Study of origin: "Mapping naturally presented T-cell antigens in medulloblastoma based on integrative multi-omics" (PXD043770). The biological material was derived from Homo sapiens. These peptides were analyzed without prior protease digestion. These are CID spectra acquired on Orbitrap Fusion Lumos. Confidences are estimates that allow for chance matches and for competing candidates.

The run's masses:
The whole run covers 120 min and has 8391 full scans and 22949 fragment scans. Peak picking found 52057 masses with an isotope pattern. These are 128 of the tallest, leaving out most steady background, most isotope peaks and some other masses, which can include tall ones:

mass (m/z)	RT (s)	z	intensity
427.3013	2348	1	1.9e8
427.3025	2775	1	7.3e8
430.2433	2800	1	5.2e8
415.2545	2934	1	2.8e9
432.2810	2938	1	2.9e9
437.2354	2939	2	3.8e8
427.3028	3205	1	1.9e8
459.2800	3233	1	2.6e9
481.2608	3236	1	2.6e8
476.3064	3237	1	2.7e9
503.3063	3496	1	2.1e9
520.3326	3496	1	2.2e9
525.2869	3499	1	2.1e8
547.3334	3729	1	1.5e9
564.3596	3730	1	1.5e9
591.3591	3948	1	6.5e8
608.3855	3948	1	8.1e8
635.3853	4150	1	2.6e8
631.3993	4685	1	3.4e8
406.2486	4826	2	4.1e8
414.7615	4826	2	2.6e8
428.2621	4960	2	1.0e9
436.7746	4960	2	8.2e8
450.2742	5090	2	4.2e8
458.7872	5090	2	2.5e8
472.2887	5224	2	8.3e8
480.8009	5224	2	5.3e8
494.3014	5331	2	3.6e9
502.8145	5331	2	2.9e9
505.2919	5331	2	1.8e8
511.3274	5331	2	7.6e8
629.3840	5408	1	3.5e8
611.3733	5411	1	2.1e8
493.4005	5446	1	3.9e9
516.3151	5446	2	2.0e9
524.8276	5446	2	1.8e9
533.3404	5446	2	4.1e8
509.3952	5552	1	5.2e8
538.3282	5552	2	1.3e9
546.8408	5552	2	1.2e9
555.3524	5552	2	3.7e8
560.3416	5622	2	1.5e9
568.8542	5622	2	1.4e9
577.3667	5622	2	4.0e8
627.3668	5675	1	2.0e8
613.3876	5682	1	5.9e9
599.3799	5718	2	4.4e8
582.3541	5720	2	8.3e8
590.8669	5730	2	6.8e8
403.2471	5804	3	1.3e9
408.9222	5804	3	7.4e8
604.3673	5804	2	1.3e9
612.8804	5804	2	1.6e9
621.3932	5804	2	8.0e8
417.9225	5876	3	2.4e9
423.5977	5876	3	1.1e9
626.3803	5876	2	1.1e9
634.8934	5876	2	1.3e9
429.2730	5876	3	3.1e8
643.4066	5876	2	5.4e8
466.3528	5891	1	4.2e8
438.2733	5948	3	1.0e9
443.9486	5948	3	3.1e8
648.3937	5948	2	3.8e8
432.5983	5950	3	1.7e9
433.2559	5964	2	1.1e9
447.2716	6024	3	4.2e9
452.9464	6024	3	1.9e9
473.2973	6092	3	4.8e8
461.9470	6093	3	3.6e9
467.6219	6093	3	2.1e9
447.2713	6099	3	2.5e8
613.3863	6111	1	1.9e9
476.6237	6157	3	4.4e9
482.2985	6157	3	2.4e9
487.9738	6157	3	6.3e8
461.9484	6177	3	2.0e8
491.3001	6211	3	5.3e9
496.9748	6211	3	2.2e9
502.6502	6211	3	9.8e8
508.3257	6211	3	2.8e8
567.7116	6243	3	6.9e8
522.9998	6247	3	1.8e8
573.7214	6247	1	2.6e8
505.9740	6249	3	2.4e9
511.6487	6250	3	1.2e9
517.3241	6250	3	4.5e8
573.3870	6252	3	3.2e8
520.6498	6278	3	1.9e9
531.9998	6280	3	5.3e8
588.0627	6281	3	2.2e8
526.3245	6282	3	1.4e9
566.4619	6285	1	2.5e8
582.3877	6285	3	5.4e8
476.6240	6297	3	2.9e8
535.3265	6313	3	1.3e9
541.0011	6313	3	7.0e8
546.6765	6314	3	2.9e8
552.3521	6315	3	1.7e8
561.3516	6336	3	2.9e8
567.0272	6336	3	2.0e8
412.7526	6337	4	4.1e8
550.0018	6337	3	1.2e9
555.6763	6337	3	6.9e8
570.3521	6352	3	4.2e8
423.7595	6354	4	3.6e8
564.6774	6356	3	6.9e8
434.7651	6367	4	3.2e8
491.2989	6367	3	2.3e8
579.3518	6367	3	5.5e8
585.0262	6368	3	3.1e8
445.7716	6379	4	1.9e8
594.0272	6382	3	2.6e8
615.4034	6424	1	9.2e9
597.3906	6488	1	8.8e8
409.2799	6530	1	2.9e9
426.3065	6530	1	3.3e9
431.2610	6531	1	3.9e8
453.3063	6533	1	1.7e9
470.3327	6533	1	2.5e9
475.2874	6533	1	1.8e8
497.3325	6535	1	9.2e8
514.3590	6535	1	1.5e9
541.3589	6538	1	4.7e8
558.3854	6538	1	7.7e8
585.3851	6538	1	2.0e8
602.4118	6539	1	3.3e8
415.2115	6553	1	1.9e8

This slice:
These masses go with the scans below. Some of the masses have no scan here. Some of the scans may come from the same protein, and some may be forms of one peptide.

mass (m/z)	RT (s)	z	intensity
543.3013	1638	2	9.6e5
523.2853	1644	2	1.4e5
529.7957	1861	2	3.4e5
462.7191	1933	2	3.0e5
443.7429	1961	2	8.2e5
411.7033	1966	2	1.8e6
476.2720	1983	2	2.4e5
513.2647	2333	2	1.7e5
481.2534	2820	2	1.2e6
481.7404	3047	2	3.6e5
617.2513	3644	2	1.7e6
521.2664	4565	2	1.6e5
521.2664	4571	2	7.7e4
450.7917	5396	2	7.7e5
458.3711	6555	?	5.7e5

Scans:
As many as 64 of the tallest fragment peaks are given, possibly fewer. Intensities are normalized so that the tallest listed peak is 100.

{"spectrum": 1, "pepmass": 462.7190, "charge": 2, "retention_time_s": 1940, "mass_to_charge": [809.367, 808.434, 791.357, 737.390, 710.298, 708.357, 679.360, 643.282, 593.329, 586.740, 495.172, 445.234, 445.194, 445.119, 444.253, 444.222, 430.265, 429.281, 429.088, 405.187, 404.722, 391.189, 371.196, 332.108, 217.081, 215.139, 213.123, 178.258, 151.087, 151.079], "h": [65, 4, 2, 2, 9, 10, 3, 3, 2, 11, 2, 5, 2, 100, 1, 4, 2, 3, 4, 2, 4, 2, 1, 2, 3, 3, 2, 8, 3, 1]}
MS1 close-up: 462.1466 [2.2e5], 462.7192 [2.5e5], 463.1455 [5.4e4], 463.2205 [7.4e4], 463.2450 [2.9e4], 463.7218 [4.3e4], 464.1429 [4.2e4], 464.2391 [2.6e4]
Best hit: SEDYSKVP (99%)
Fragment assignments: y2 +VP (215.139), y4 +SK (430.265), y5 +Y (593.329), y6 +D (708.357), b2 +SE (217.081), b3 +D (332.108), b4 +Y (495.172), b6 +SK (710.298), b7 +V (809.367), b7²⁺ (405.187), b7-H2O (791.357)

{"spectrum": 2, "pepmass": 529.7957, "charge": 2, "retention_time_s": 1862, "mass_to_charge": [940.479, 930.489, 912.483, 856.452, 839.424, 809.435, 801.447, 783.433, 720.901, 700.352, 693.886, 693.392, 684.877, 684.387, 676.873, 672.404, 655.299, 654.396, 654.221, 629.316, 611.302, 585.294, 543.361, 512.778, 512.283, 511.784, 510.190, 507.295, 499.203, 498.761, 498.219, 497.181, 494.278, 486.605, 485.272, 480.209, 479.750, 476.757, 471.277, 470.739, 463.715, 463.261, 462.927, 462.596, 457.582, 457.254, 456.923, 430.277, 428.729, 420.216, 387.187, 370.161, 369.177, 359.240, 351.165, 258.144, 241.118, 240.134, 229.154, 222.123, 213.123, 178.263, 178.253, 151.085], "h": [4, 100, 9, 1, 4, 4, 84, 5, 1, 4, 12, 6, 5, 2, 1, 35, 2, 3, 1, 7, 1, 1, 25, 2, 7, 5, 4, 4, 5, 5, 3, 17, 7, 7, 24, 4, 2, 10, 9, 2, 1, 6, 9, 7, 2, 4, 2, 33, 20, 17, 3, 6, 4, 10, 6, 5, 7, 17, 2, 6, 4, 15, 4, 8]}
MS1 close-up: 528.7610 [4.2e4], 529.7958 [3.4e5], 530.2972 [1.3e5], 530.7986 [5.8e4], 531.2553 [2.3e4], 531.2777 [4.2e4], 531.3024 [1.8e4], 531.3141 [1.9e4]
Best hit: KEEEIARIA (99%)
Fragment assignments: y3 +RIA (359.240), y4 +A (430.277), y5 +I (543.361), y6 +E (672.404), y7 +E (801.447), y8 +E (930.489), b2 +KE (258.144), b3 +E (387.187), b5 +EI (629.316), b6 +A (700.352), b7 +R (856.452), b7²⁺ (428.729), b8²⁺ +I (485.272), y6-H2O (654.396), y7-H2O (783.433), y8-H2O (912.483), b2-H2O (240.134), b2-NH3 (241.118), b3-H2O (369.177), b3-NH3 (370.161), b4-H2O (498.219), b4-NH3 (499.203), b5-H2O (611.302), b7-NH3 (839.424), b7-NH3²⁺ (420.216), b8-NH3²⁺ (476.757)

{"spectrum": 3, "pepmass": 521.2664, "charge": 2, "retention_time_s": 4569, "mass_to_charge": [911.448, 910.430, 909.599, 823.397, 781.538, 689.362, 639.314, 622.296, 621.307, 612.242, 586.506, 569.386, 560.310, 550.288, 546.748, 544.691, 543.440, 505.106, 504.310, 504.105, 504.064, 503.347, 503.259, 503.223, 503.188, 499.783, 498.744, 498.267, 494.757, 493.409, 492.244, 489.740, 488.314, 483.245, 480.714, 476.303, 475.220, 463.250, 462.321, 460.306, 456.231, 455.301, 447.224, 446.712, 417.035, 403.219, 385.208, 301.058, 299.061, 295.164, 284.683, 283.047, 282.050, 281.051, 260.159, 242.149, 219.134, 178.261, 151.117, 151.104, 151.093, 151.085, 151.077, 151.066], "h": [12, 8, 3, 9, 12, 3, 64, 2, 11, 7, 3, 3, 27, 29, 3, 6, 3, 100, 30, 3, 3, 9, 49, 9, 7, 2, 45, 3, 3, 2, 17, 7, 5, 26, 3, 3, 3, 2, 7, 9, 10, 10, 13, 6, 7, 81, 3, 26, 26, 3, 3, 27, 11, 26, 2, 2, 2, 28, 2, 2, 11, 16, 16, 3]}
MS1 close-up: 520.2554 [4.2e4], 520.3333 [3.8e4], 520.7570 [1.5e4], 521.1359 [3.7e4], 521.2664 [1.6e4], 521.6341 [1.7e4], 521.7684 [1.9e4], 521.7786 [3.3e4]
Best hit: QSYIFPSSI (99%)
Fragment assignments: y2 +SI (219.134), y4 +PS (403.219), y5 +F (550.288), b4 (492.244), b5 +F (639.314), b7 +PS (823.397), b8 +S (910.430), y4-H2O (385.208), b4-NH3 (475.220), b5-H2O (621.307)

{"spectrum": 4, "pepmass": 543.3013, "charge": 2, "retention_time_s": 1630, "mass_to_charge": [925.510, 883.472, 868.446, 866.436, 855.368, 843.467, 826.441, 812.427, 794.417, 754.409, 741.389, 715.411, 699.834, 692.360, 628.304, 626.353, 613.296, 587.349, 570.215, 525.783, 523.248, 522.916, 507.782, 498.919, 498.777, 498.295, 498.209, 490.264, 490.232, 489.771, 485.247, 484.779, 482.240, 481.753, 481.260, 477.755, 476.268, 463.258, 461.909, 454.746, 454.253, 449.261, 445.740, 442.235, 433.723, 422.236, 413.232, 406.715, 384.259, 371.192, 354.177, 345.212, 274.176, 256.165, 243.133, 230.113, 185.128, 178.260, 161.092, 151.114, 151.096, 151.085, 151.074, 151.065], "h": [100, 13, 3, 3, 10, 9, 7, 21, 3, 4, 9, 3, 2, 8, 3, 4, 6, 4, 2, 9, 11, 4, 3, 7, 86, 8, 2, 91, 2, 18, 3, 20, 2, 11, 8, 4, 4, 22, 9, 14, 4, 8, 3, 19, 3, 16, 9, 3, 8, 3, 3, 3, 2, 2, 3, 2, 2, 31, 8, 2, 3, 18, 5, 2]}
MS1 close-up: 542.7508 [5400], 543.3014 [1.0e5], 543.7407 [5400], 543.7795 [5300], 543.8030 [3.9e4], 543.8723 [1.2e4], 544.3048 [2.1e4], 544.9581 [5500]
Best hit: LEQQNKALAA (99%)
Fragment assignments: y2 +AA (161.092), y3 +L (274.176), y4 +A (345.212), y6 +NK (587.349), y7 +Q (715.411), y8 +Q (843.467), y8²⁺ (422.236), b2 +LE (243.133), b3 +Q (371.192), b5 +QN (613.296), b6 +K (741.389), b7 +A (812.427), b7²⁺ (406.715), b8 +L (925.510), b8²⁺ (463.258), b9²⁺ +A (498.777), y3-H2O (256.165), y8-NH3 (826.441), y9-H2O²⁺ (477.755), b7-H2O (794.417), b8-H2O²⁺ (454.253), b8-NH3²⁺ (454.746), b9-H2O²⁺ (489.771), b9-NH3²⁺ (490.264), internal-AL (185.128), internal-KALA (384.259)

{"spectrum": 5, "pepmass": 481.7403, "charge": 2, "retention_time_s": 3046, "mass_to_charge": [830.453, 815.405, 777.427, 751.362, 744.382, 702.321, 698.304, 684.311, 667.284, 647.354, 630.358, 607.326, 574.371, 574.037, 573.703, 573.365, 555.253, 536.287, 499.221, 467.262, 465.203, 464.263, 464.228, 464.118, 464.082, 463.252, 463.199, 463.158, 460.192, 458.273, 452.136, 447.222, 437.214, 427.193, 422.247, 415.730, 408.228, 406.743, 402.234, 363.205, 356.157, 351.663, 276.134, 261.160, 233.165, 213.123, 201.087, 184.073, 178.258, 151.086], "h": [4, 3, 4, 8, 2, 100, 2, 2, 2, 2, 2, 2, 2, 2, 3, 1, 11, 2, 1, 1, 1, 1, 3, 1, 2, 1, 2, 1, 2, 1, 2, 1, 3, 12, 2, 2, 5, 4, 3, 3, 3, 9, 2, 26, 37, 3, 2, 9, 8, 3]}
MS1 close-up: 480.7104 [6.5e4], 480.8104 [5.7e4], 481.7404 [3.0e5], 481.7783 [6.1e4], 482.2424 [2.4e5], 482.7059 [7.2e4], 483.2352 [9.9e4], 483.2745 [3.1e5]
Best hit: FLFQAHEA (99%)
Fragment assignments: y3 +HEA (356.157), y4 +A (427.193), y5 +Q (555.253), y6 +F (702.321), y6²⁺ (351.663), y7 +L (815.405), b2 +FL (261.160), b3 +F (408.228), b4 +Q (536.287), b5 +A (607.326), b6 +H (744.382), b7²⁺ +E (437.214), y2-H2O (201.087), y6-H2O (684.311), a2 (233.165), internal-FQ (276.134)

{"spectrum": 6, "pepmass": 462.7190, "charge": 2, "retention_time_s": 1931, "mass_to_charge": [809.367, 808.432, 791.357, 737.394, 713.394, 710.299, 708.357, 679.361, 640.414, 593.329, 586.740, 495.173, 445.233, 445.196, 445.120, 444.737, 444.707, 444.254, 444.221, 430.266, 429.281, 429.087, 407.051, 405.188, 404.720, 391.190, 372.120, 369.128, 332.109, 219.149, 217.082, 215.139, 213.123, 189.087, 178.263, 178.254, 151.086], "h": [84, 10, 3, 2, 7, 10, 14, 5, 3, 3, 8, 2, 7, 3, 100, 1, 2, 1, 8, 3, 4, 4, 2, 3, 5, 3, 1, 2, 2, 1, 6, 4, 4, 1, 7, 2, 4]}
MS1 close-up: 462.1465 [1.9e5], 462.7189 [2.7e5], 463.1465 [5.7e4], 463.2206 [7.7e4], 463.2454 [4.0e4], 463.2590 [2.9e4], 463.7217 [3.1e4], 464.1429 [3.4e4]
Same precursor as scan 1 and at about the same time. The peaks in common include scan 1's b4, b6, b7, b7²⁺, y2, y4, y5 and y6.
Best hit: SEDYSKVP (99%)
Fragment assignments: y2 +VP (215.139), y4 +SK (430.266), y5 +Y (593.329), y6 +D (708.357), b2 +SE (217.082), b3 +D (332.109), b4 +Y (495.173), b6 +SK (710.299), b7 +V (809.367), b7²⁺ (405.188), b7-H2O (791.357), a2 (189.087)

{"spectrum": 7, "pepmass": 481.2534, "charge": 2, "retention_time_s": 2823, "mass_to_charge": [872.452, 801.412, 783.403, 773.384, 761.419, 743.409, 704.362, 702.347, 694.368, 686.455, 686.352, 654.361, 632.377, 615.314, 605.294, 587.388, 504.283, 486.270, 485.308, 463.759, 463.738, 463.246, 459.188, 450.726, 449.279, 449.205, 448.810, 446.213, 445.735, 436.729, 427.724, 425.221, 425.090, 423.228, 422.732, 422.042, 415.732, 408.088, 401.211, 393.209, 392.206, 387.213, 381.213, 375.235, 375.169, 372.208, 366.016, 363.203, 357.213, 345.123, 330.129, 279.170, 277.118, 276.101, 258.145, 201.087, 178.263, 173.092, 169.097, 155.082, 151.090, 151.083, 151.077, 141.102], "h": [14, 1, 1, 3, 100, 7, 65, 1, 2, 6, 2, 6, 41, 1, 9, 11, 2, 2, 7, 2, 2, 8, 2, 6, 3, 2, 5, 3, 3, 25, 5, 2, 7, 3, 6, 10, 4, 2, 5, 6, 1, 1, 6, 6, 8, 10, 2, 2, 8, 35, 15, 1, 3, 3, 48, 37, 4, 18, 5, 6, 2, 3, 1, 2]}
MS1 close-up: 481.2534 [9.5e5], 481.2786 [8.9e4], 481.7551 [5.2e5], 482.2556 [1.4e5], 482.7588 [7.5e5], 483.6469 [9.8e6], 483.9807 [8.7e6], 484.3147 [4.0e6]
Best hit: AEEFKVPAA (99%)
Fragment assignments: y3 +PAA (258.145), y4 +V (357.213), y5 +K (485.308), y6 +F (632.377), y7 +E (761.419), y7²⁺ (381.213), y8²⁺ +E (445.735), b2 +AE (201.087), b3 +E (330.129), b5 +FK (605.294), b6 +V (704.362), b7 +P (801.412), b7²⁺ (401.211), b8 +A (872.452), b8²⁺ (436.729), y7-H2O (743.409), y7-H2O²⁺ (372.208), b4-H2O (459.188), b6-H2O (686.352), b7-H2O (783.403), b7-H2O²⁺ (392.206), b8-H2O²⁺ (427.724), a2 (173.092), internal-PA-CO (141.102), internal-PA (169.097), internal-EF (277.118), internal-EFKV (504.283)
Likely interfering peptide: M[Oxidation]QVLVSRI/2 at m/z 481.28, with b2 (276.101), b3 (375.169), y3 (375.235), y5 (587.388), y6 (686.455)

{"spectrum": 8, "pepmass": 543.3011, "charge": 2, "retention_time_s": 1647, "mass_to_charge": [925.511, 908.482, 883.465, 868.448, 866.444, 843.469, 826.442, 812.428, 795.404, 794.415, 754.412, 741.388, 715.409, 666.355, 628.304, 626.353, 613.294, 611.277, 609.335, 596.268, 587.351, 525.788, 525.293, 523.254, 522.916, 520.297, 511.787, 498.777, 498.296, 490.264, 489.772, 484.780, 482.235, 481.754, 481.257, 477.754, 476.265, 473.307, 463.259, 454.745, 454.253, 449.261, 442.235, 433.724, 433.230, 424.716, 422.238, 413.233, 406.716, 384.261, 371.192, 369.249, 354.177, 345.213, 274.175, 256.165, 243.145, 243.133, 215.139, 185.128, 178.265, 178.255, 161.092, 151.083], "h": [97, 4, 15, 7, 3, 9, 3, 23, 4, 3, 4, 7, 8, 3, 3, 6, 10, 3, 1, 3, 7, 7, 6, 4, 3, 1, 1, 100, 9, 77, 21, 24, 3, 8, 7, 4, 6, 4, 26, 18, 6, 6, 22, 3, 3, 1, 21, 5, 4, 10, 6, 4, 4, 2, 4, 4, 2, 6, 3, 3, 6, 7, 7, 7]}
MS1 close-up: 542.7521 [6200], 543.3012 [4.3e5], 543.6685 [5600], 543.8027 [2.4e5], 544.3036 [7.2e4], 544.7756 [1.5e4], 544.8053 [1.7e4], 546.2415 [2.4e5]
The same precursor as scan 4 and at about the same time. The peaks in common include scan 4's b9²⁺, y2, y3, y4, y6, y7, y8 and y8²⁺.
Best hit: LEQQNKALAA (99%)
Fragment assignments: y2 +AA (161.092), y3 +L (274.175), y4 +A (345.213), y5 +K (473.307), y6 +N (587.351), y7 +Q (715.409), y8 +Q (843.469), y8²⁺ (422.238), b2 +LE (243.133), b3 +Q (371.192), b5 +QN (613.294), b6 +K (741.388), b7 +A (812.428), b7²⁺ (406.716), b8 +L (925.511), b8²⁺ (463.259), b9²⁺ +A (498.777), y3-H2O (256.165), y8-NH3 (826.442), y9-H2O²⁺ (477.754), b5-NH3 (596.268), b7-H2O (794.415), b7-NH3 (795.404), b8-NH3 (908.482), b8-H2O²⁺ (454.253), b8-NH3²⁺ (454.745), b9-H2O²⁺ (489.772), b9-NH3²⁺ (490.264), a2 (215.139), internal-AL (185.128), internal-NK (243.145), internal-KALA (384.261)

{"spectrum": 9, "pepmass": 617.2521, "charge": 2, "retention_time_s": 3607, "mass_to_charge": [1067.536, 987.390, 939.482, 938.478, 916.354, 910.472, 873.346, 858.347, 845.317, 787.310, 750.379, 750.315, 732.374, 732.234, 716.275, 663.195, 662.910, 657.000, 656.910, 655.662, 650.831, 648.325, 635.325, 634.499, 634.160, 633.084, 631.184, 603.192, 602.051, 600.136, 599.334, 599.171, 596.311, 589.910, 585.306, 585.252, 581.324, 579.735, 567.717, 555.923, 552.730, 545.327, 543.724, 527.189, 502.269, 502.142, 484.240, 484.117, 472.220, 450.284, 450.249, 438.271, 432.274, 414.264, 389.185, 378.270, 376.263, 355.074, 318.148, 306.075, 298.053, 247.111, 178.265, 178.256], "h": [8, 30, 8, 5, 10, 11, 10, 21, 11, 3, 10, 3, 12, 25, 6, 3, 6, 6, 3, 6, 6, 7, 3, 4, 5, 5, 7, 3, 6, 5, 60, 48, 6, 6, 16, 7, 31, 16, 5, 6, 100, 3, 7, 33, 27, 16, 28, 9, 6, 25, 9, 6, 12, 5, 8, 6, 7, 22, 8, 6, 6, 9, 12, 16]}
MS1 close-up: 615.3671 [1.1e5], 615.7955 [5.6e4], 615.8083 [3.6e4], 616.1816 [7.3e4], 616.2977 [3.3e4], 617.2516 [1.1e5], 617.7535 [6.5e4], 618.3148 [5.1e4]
Best hit: unidentified

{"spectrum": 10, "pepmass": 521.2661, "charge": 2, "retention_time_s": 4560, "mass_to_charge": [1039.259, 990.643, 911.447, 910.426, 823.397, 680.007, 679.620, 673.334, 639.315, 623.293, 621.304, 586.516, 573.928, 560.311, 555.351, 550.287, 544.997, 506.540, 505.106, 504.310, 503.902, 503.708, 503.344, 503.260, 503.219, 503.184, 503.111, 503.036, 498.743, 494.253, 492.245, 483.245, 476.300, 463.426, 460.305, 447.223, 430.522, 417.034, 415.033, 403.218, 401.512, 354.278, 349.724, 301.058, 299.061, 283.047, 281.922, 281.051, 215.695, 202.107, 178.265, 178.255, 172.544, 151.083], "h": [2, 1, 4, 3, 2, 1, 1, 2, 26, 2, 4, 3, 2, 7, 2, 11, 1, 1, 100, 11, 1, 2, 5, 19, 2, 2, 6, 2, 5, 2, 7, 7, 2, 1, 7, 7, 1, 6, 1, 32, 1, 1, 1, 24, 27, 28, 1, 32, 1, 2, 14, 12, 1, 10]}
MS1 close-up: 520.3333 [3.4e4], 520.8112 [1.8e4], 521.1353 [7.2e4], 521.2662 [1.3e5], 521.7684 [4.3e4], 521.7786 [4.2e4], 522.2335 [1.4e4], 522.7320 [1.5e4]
Same precursor as scan 3 and at about the same time. Shared peaks include scan 3's b4, b5, b7, b8, y4 and y5.
Best hit: QSYIFPSSI (98%)
Fragment assignments: y4 (403.218), y5 +F (550.287), b4 (492.245), b5 +F (639.315), b7 +PS (823.397), b8 +S (910.426), b5-H2O (621.304)

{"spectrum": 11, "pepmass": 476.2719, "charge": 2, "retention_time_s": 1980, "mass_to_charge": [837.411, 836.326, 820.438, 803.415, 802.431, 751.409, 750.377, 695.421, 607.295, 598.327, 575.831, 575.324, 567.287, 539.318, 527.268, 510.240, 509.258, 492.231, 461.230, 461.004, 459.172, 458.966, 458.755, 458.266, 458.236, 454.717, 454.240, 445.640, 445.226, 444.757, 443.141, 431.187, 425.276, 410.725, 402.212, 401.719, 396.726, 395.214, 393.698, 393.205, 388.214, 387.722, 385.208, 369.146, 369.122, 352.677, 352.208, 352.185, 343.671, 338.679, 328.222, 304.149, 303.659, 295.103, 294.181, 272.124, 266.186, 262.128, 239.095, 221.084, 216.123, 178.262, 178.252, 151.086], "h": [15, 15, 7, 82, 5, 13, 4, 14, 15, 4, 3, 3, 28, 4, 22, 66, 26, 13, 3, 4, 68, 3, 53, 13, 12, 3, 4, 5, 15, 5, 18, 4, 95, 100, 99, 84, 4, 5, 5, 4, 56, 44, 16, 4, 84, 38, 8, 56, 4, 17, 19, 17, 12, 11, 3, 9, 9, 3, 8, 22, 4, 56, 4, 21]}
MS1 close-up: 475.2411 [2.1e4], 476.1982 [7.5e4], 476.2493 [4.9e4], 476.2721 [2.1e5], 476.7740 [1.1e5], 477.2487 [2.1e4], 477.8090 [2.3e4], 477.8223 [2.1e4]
Best hit: QQRNPPVI (99%)
Fragment assignments: y3 +PVI (328.222), y4 +P (425.276), y5 +N (539.318), y6 +R (695.421), b4 (527.268), b7 +PPV (820.438), b7²⁺ (410.725), b3-H2O (395.214), b4-H2O (509.258), b4-NH3 (510.240), b5-NH3 (607.295), b5-H2O²⁺ (303.659), b5-NH3²⁺ (304.149), b6-H2O²⁺ (352.185), b6-NH3²⁺ (352.677), b7-H2O (802.431), b7-NH3 (803.415), b7-H2O²⁺ (401.719), b7-NH3²⁺ (402.212), internal-PPV (294.181)

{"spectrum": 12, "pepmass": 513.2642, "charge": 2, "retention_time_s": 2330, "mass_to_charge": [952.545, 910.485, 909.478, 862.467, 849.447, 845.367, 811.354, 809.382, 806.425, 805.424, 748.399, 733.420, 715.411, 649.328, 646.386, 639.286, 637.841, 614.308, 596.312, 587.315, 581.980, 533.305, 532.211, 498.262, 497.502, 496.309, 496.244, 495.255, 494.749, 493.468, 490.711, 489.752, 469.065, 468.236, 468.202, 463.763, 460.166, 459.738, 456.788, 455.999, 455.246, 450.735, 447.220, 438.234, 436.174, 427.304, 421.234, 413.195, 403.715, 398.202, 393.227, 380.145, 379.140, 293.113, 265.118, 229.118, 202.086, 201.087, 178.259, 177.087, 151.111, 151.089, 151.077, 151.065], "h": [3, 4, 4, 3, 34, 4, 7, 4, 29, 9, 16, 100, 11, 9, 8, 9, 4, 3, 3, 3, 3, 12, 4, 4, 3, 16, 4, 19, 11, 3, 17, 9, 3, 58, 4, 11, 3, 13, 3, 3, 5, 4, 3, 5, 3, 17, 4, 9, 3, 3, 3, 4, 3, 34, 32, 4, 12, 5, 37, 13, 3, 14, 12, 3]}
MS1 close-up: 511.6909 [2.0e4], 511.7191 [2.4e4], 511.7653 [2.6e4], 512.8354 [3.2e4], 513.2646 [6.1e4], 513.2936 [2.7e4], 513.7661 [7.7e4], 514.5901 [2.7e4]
Best hit: YESLRVTSA (90%)
Fragment assignments: y2 +SA (177.087), y5 +RVT (533.305), y6 +L (646.386), y7 +S (733.420), y8 +E (862.467), b2 +YE (293.113), b3 +S (380.145), b5 +LR (649.328), b6 +V (748.399), b7 +T (849.447), y7-H2O (715.411), b8-H2O²⁺ (459.738), a2 (265.118)

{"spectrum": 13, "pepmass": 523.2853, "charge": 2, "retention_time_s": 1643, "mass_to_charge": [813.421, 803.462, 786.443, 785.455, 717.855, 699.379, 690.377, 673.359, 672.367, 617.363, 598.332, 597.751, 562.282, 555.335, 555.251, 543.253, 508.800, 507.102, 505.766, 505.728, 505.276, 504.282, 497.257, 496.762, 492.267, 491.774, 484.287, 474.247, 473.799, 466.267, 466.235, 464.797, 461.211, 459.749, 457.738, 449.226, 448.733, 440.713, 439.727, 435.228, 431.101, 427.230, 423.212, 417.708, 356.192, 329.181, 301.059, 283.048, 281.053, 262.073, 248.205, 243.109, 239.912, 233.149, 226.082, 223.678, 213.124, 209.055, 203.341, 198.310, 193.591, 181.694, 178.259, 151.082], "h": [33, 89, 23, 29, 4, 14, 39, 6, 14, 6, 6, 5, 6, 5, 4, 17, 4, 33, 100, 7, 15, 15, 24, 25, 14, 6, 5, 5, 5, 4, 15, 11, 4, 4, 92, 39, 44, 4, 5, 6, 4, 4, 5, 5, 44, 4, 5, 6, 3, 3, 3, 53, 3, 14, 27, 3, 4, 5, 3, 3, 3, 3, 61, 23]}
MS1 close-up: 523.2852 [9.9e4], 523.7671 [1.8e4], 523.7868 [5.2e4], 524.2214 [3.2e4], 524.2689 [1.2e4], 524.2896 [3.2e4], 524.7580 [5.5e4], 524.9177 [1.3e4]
Best hit: NQLKNTNTI (99%)
Fragment assignments: y2 +TI (233.149), y5 +NTN (562.282), y6 +K (690.377), y7 +L (803.462), y8²⁺ +Q (466.267), b2 +NQ (243.109), b3 +L (356.192), b4 +K (484.287), b5 +N (598.332), b6 +T (699.379), b7 +N (813.421), b8²⁺ +T (457.738), y3-H2O (329.181), y6-H2O (672.367), y7-H2O (785.455), y7-NH3 (786.443), b2-NH3 (226.082), b8-H2O²⁺ (448.733), b8-NH3²⁺ (449.226)

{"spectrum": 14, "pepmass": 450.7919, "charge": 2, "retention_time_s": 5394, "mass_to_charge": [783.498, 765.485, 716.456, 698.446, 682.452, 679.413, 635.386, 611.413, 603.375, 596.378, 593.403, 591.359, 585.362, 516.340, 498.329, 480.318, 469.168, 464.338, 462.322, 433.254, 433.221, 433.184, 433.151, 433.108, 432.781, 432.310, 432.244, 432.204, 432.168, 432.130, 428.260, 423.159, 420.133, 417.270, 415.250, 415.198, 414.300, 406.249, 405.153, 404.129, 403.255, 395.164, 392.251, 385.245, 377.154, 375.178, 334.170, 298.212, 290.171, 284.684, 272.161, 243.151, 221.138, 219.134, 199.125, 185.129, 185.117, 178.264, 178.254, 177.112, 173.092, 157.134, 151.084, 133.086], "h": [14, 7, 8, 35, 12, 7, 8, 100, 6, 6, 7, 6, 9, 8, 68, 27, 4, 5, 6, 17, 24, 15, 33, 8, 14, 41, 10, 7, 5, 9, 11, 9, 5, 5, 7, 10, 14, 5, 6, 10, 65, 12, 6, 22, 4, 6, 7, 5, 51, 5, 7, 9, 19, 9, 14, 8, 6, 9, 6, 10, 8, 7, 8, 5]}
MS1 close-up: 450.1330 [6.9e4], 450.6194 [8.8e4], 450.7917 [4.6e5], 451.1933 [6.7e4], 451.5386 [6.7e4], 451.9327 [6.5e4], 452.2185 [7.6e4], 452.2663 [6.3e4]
Best hit: ALLSIIATV (99%)
Fragment assignments: y2 +TV (219.134), y3 +A (290.171), y4 +I (403.255), y5 +I (516.340), y6 +S (603.375), y7 +L (716.456), b2 +AL (185.129), b3 +L (298.212), b4 +S (385.245), b5 +I (498.329), b6 +I (611.413), b7 +A (682.452), b8 +T (783.498), y3-H2O (272.161), y6-H2O (585.362), y7-H2O (698.446), b5-H2O (480.318), b6-H2O (593.403), b8-H2O (765.485), a2 (157.134), internal-AT (173.092)

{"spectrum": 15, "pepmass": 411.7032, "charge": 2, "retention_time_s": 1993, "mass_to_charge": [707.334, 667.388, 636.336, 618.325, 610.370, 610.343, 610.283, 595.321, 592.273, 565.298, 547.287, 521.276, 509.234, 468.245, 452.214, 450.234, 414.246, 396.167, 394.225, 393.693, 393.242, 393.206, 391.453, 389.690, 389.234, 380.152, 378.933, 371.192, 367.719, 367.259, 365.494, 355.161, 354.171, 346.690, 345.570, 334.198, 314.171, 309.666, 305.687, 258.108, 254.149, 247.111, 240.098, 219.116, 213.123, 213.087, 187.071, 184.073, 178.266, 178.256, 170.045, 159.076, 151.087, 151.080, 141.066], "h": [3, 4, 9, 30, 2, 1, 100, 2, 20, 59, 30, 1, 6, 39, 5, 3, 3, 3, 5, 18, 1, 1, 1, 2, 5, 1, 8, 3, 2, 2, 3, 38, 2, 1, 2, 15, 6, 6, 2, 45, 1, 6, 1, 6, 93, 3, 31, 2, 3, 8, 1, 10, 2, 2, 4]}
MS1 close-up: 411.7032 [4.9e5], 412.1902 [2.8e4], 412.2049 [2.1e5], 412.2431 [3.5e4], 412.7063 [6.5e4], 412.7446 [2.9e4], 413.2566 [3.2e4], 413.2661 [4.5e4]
Best hit: GEAPPGTPP (98%)
Fragment assignments: y2 +PP (213.123), y3 +T (314.171), y4 +G (371.192), y5 +P (468.245), y6 +P (565.298), y7 +A (636.336), b2 +GE (187.071), b3 +A (258.108), b4 +P (355.161), b5 +P (452.214), b6 +G (509.234), b7 +T (610.283), b8 +P (707.334), y5-H2O (450.234), y6-H2O (547.287), y7-H2O (618.325), b3-H2O (240.098), b7-H2O (592.273), a2 (159.076)

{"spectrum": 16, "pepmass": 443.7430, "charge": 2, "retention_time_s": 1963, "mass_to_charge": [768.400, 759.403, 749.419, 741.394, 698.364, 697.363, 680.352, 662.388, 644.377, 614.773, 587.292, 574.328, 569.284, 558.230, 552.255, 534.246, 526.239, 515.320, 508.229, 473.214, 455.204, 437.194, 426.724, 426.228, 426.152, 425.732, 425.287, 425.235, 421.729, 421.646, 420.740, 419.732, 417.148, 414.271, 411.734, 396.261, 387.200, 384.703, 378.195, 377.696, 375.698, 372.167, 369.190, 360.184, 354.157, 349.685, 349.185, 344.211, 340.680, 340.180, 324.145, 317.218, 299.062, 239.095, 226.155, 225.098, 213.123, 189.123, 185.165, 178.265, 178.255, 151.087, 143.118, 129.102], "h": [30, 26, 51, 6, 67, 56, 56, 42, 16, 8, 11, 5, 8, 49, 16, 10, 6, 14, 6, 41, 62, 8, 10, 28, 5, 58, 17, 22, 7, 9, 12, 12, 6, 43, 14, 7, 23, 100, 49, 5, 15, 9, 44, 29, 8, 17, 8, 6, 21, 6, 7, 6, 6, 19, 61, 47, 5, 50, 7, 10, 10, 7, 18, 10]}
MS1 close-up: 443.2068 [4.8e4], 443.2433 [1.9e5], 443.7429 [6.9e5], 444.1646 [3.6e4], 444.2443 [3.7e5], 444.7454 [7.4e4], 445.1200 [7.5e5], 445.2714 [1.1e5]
Best hit: HSFTPKGI (99%)
Fragment assignments: y2 +GI (189.123), y3 +K (317.218), y4 +P (414.271), y5 +T (515.320), y6 +F (662.388), y7 +S (749.419), b2 +HS (225.098), b3 +F (372.167), b4 +T (473.214), b6 +PK (698.364), b6²⁺ (349.685), b7²⁺ +G (378.195), y4-H2O (396.261), y6-H2O (644.377), b3-H2O (354.157), b4-H2O (455.204), b5-H2O (552.255), b6-H2O (680.352), b6-H2O²⁺ (340.680), b7-H2O²⁺ (369.190), internal-PK (226.155)

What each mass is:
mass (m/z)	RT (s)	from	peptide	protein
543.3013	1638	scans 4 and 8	LEQQNKALAA	GFAP
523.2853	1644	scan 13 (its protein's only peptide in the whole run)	NQLKNTNTI	DDX6 (rests on one peptide)
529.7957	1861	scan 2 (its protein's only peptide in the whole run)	KEEEIARIA	TCEA2 (rests on one peptide)
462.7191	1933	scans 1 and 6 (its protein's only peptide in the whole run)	SEDYSKVP	CD82 (rests on one peptide)
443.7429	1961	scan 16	HSFTPKGI	MS4A7
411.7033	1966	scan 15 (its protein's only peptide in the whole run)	GEAPPGTPP	ZNF428 (rests on one peptide)
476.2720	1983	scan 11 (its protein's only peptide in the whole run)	QQRNPPVI	TUT7 (rests on one peptide)
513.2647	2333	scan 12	YESLRVTSA	ECH1
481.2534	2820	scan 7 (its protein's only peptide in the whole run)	AEEFKVPAA	UFM1 (rests on one peptide)
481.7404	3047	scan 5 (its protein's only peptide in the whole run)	FLFQAHEA	VEZF1 (rests on one peptide)
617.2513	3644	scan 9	no label	-
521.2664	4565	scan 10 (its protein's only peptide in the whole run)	QSYIFPSSI	EMC1 (rests on one peptide)
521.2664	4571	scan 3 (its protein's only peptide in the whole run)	QSYIFPSSI	EMC1 (rests on one peptide)
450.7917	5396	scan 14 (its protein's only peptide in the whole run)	ALLSIIATV	TMEM175 (rests on one peptide)
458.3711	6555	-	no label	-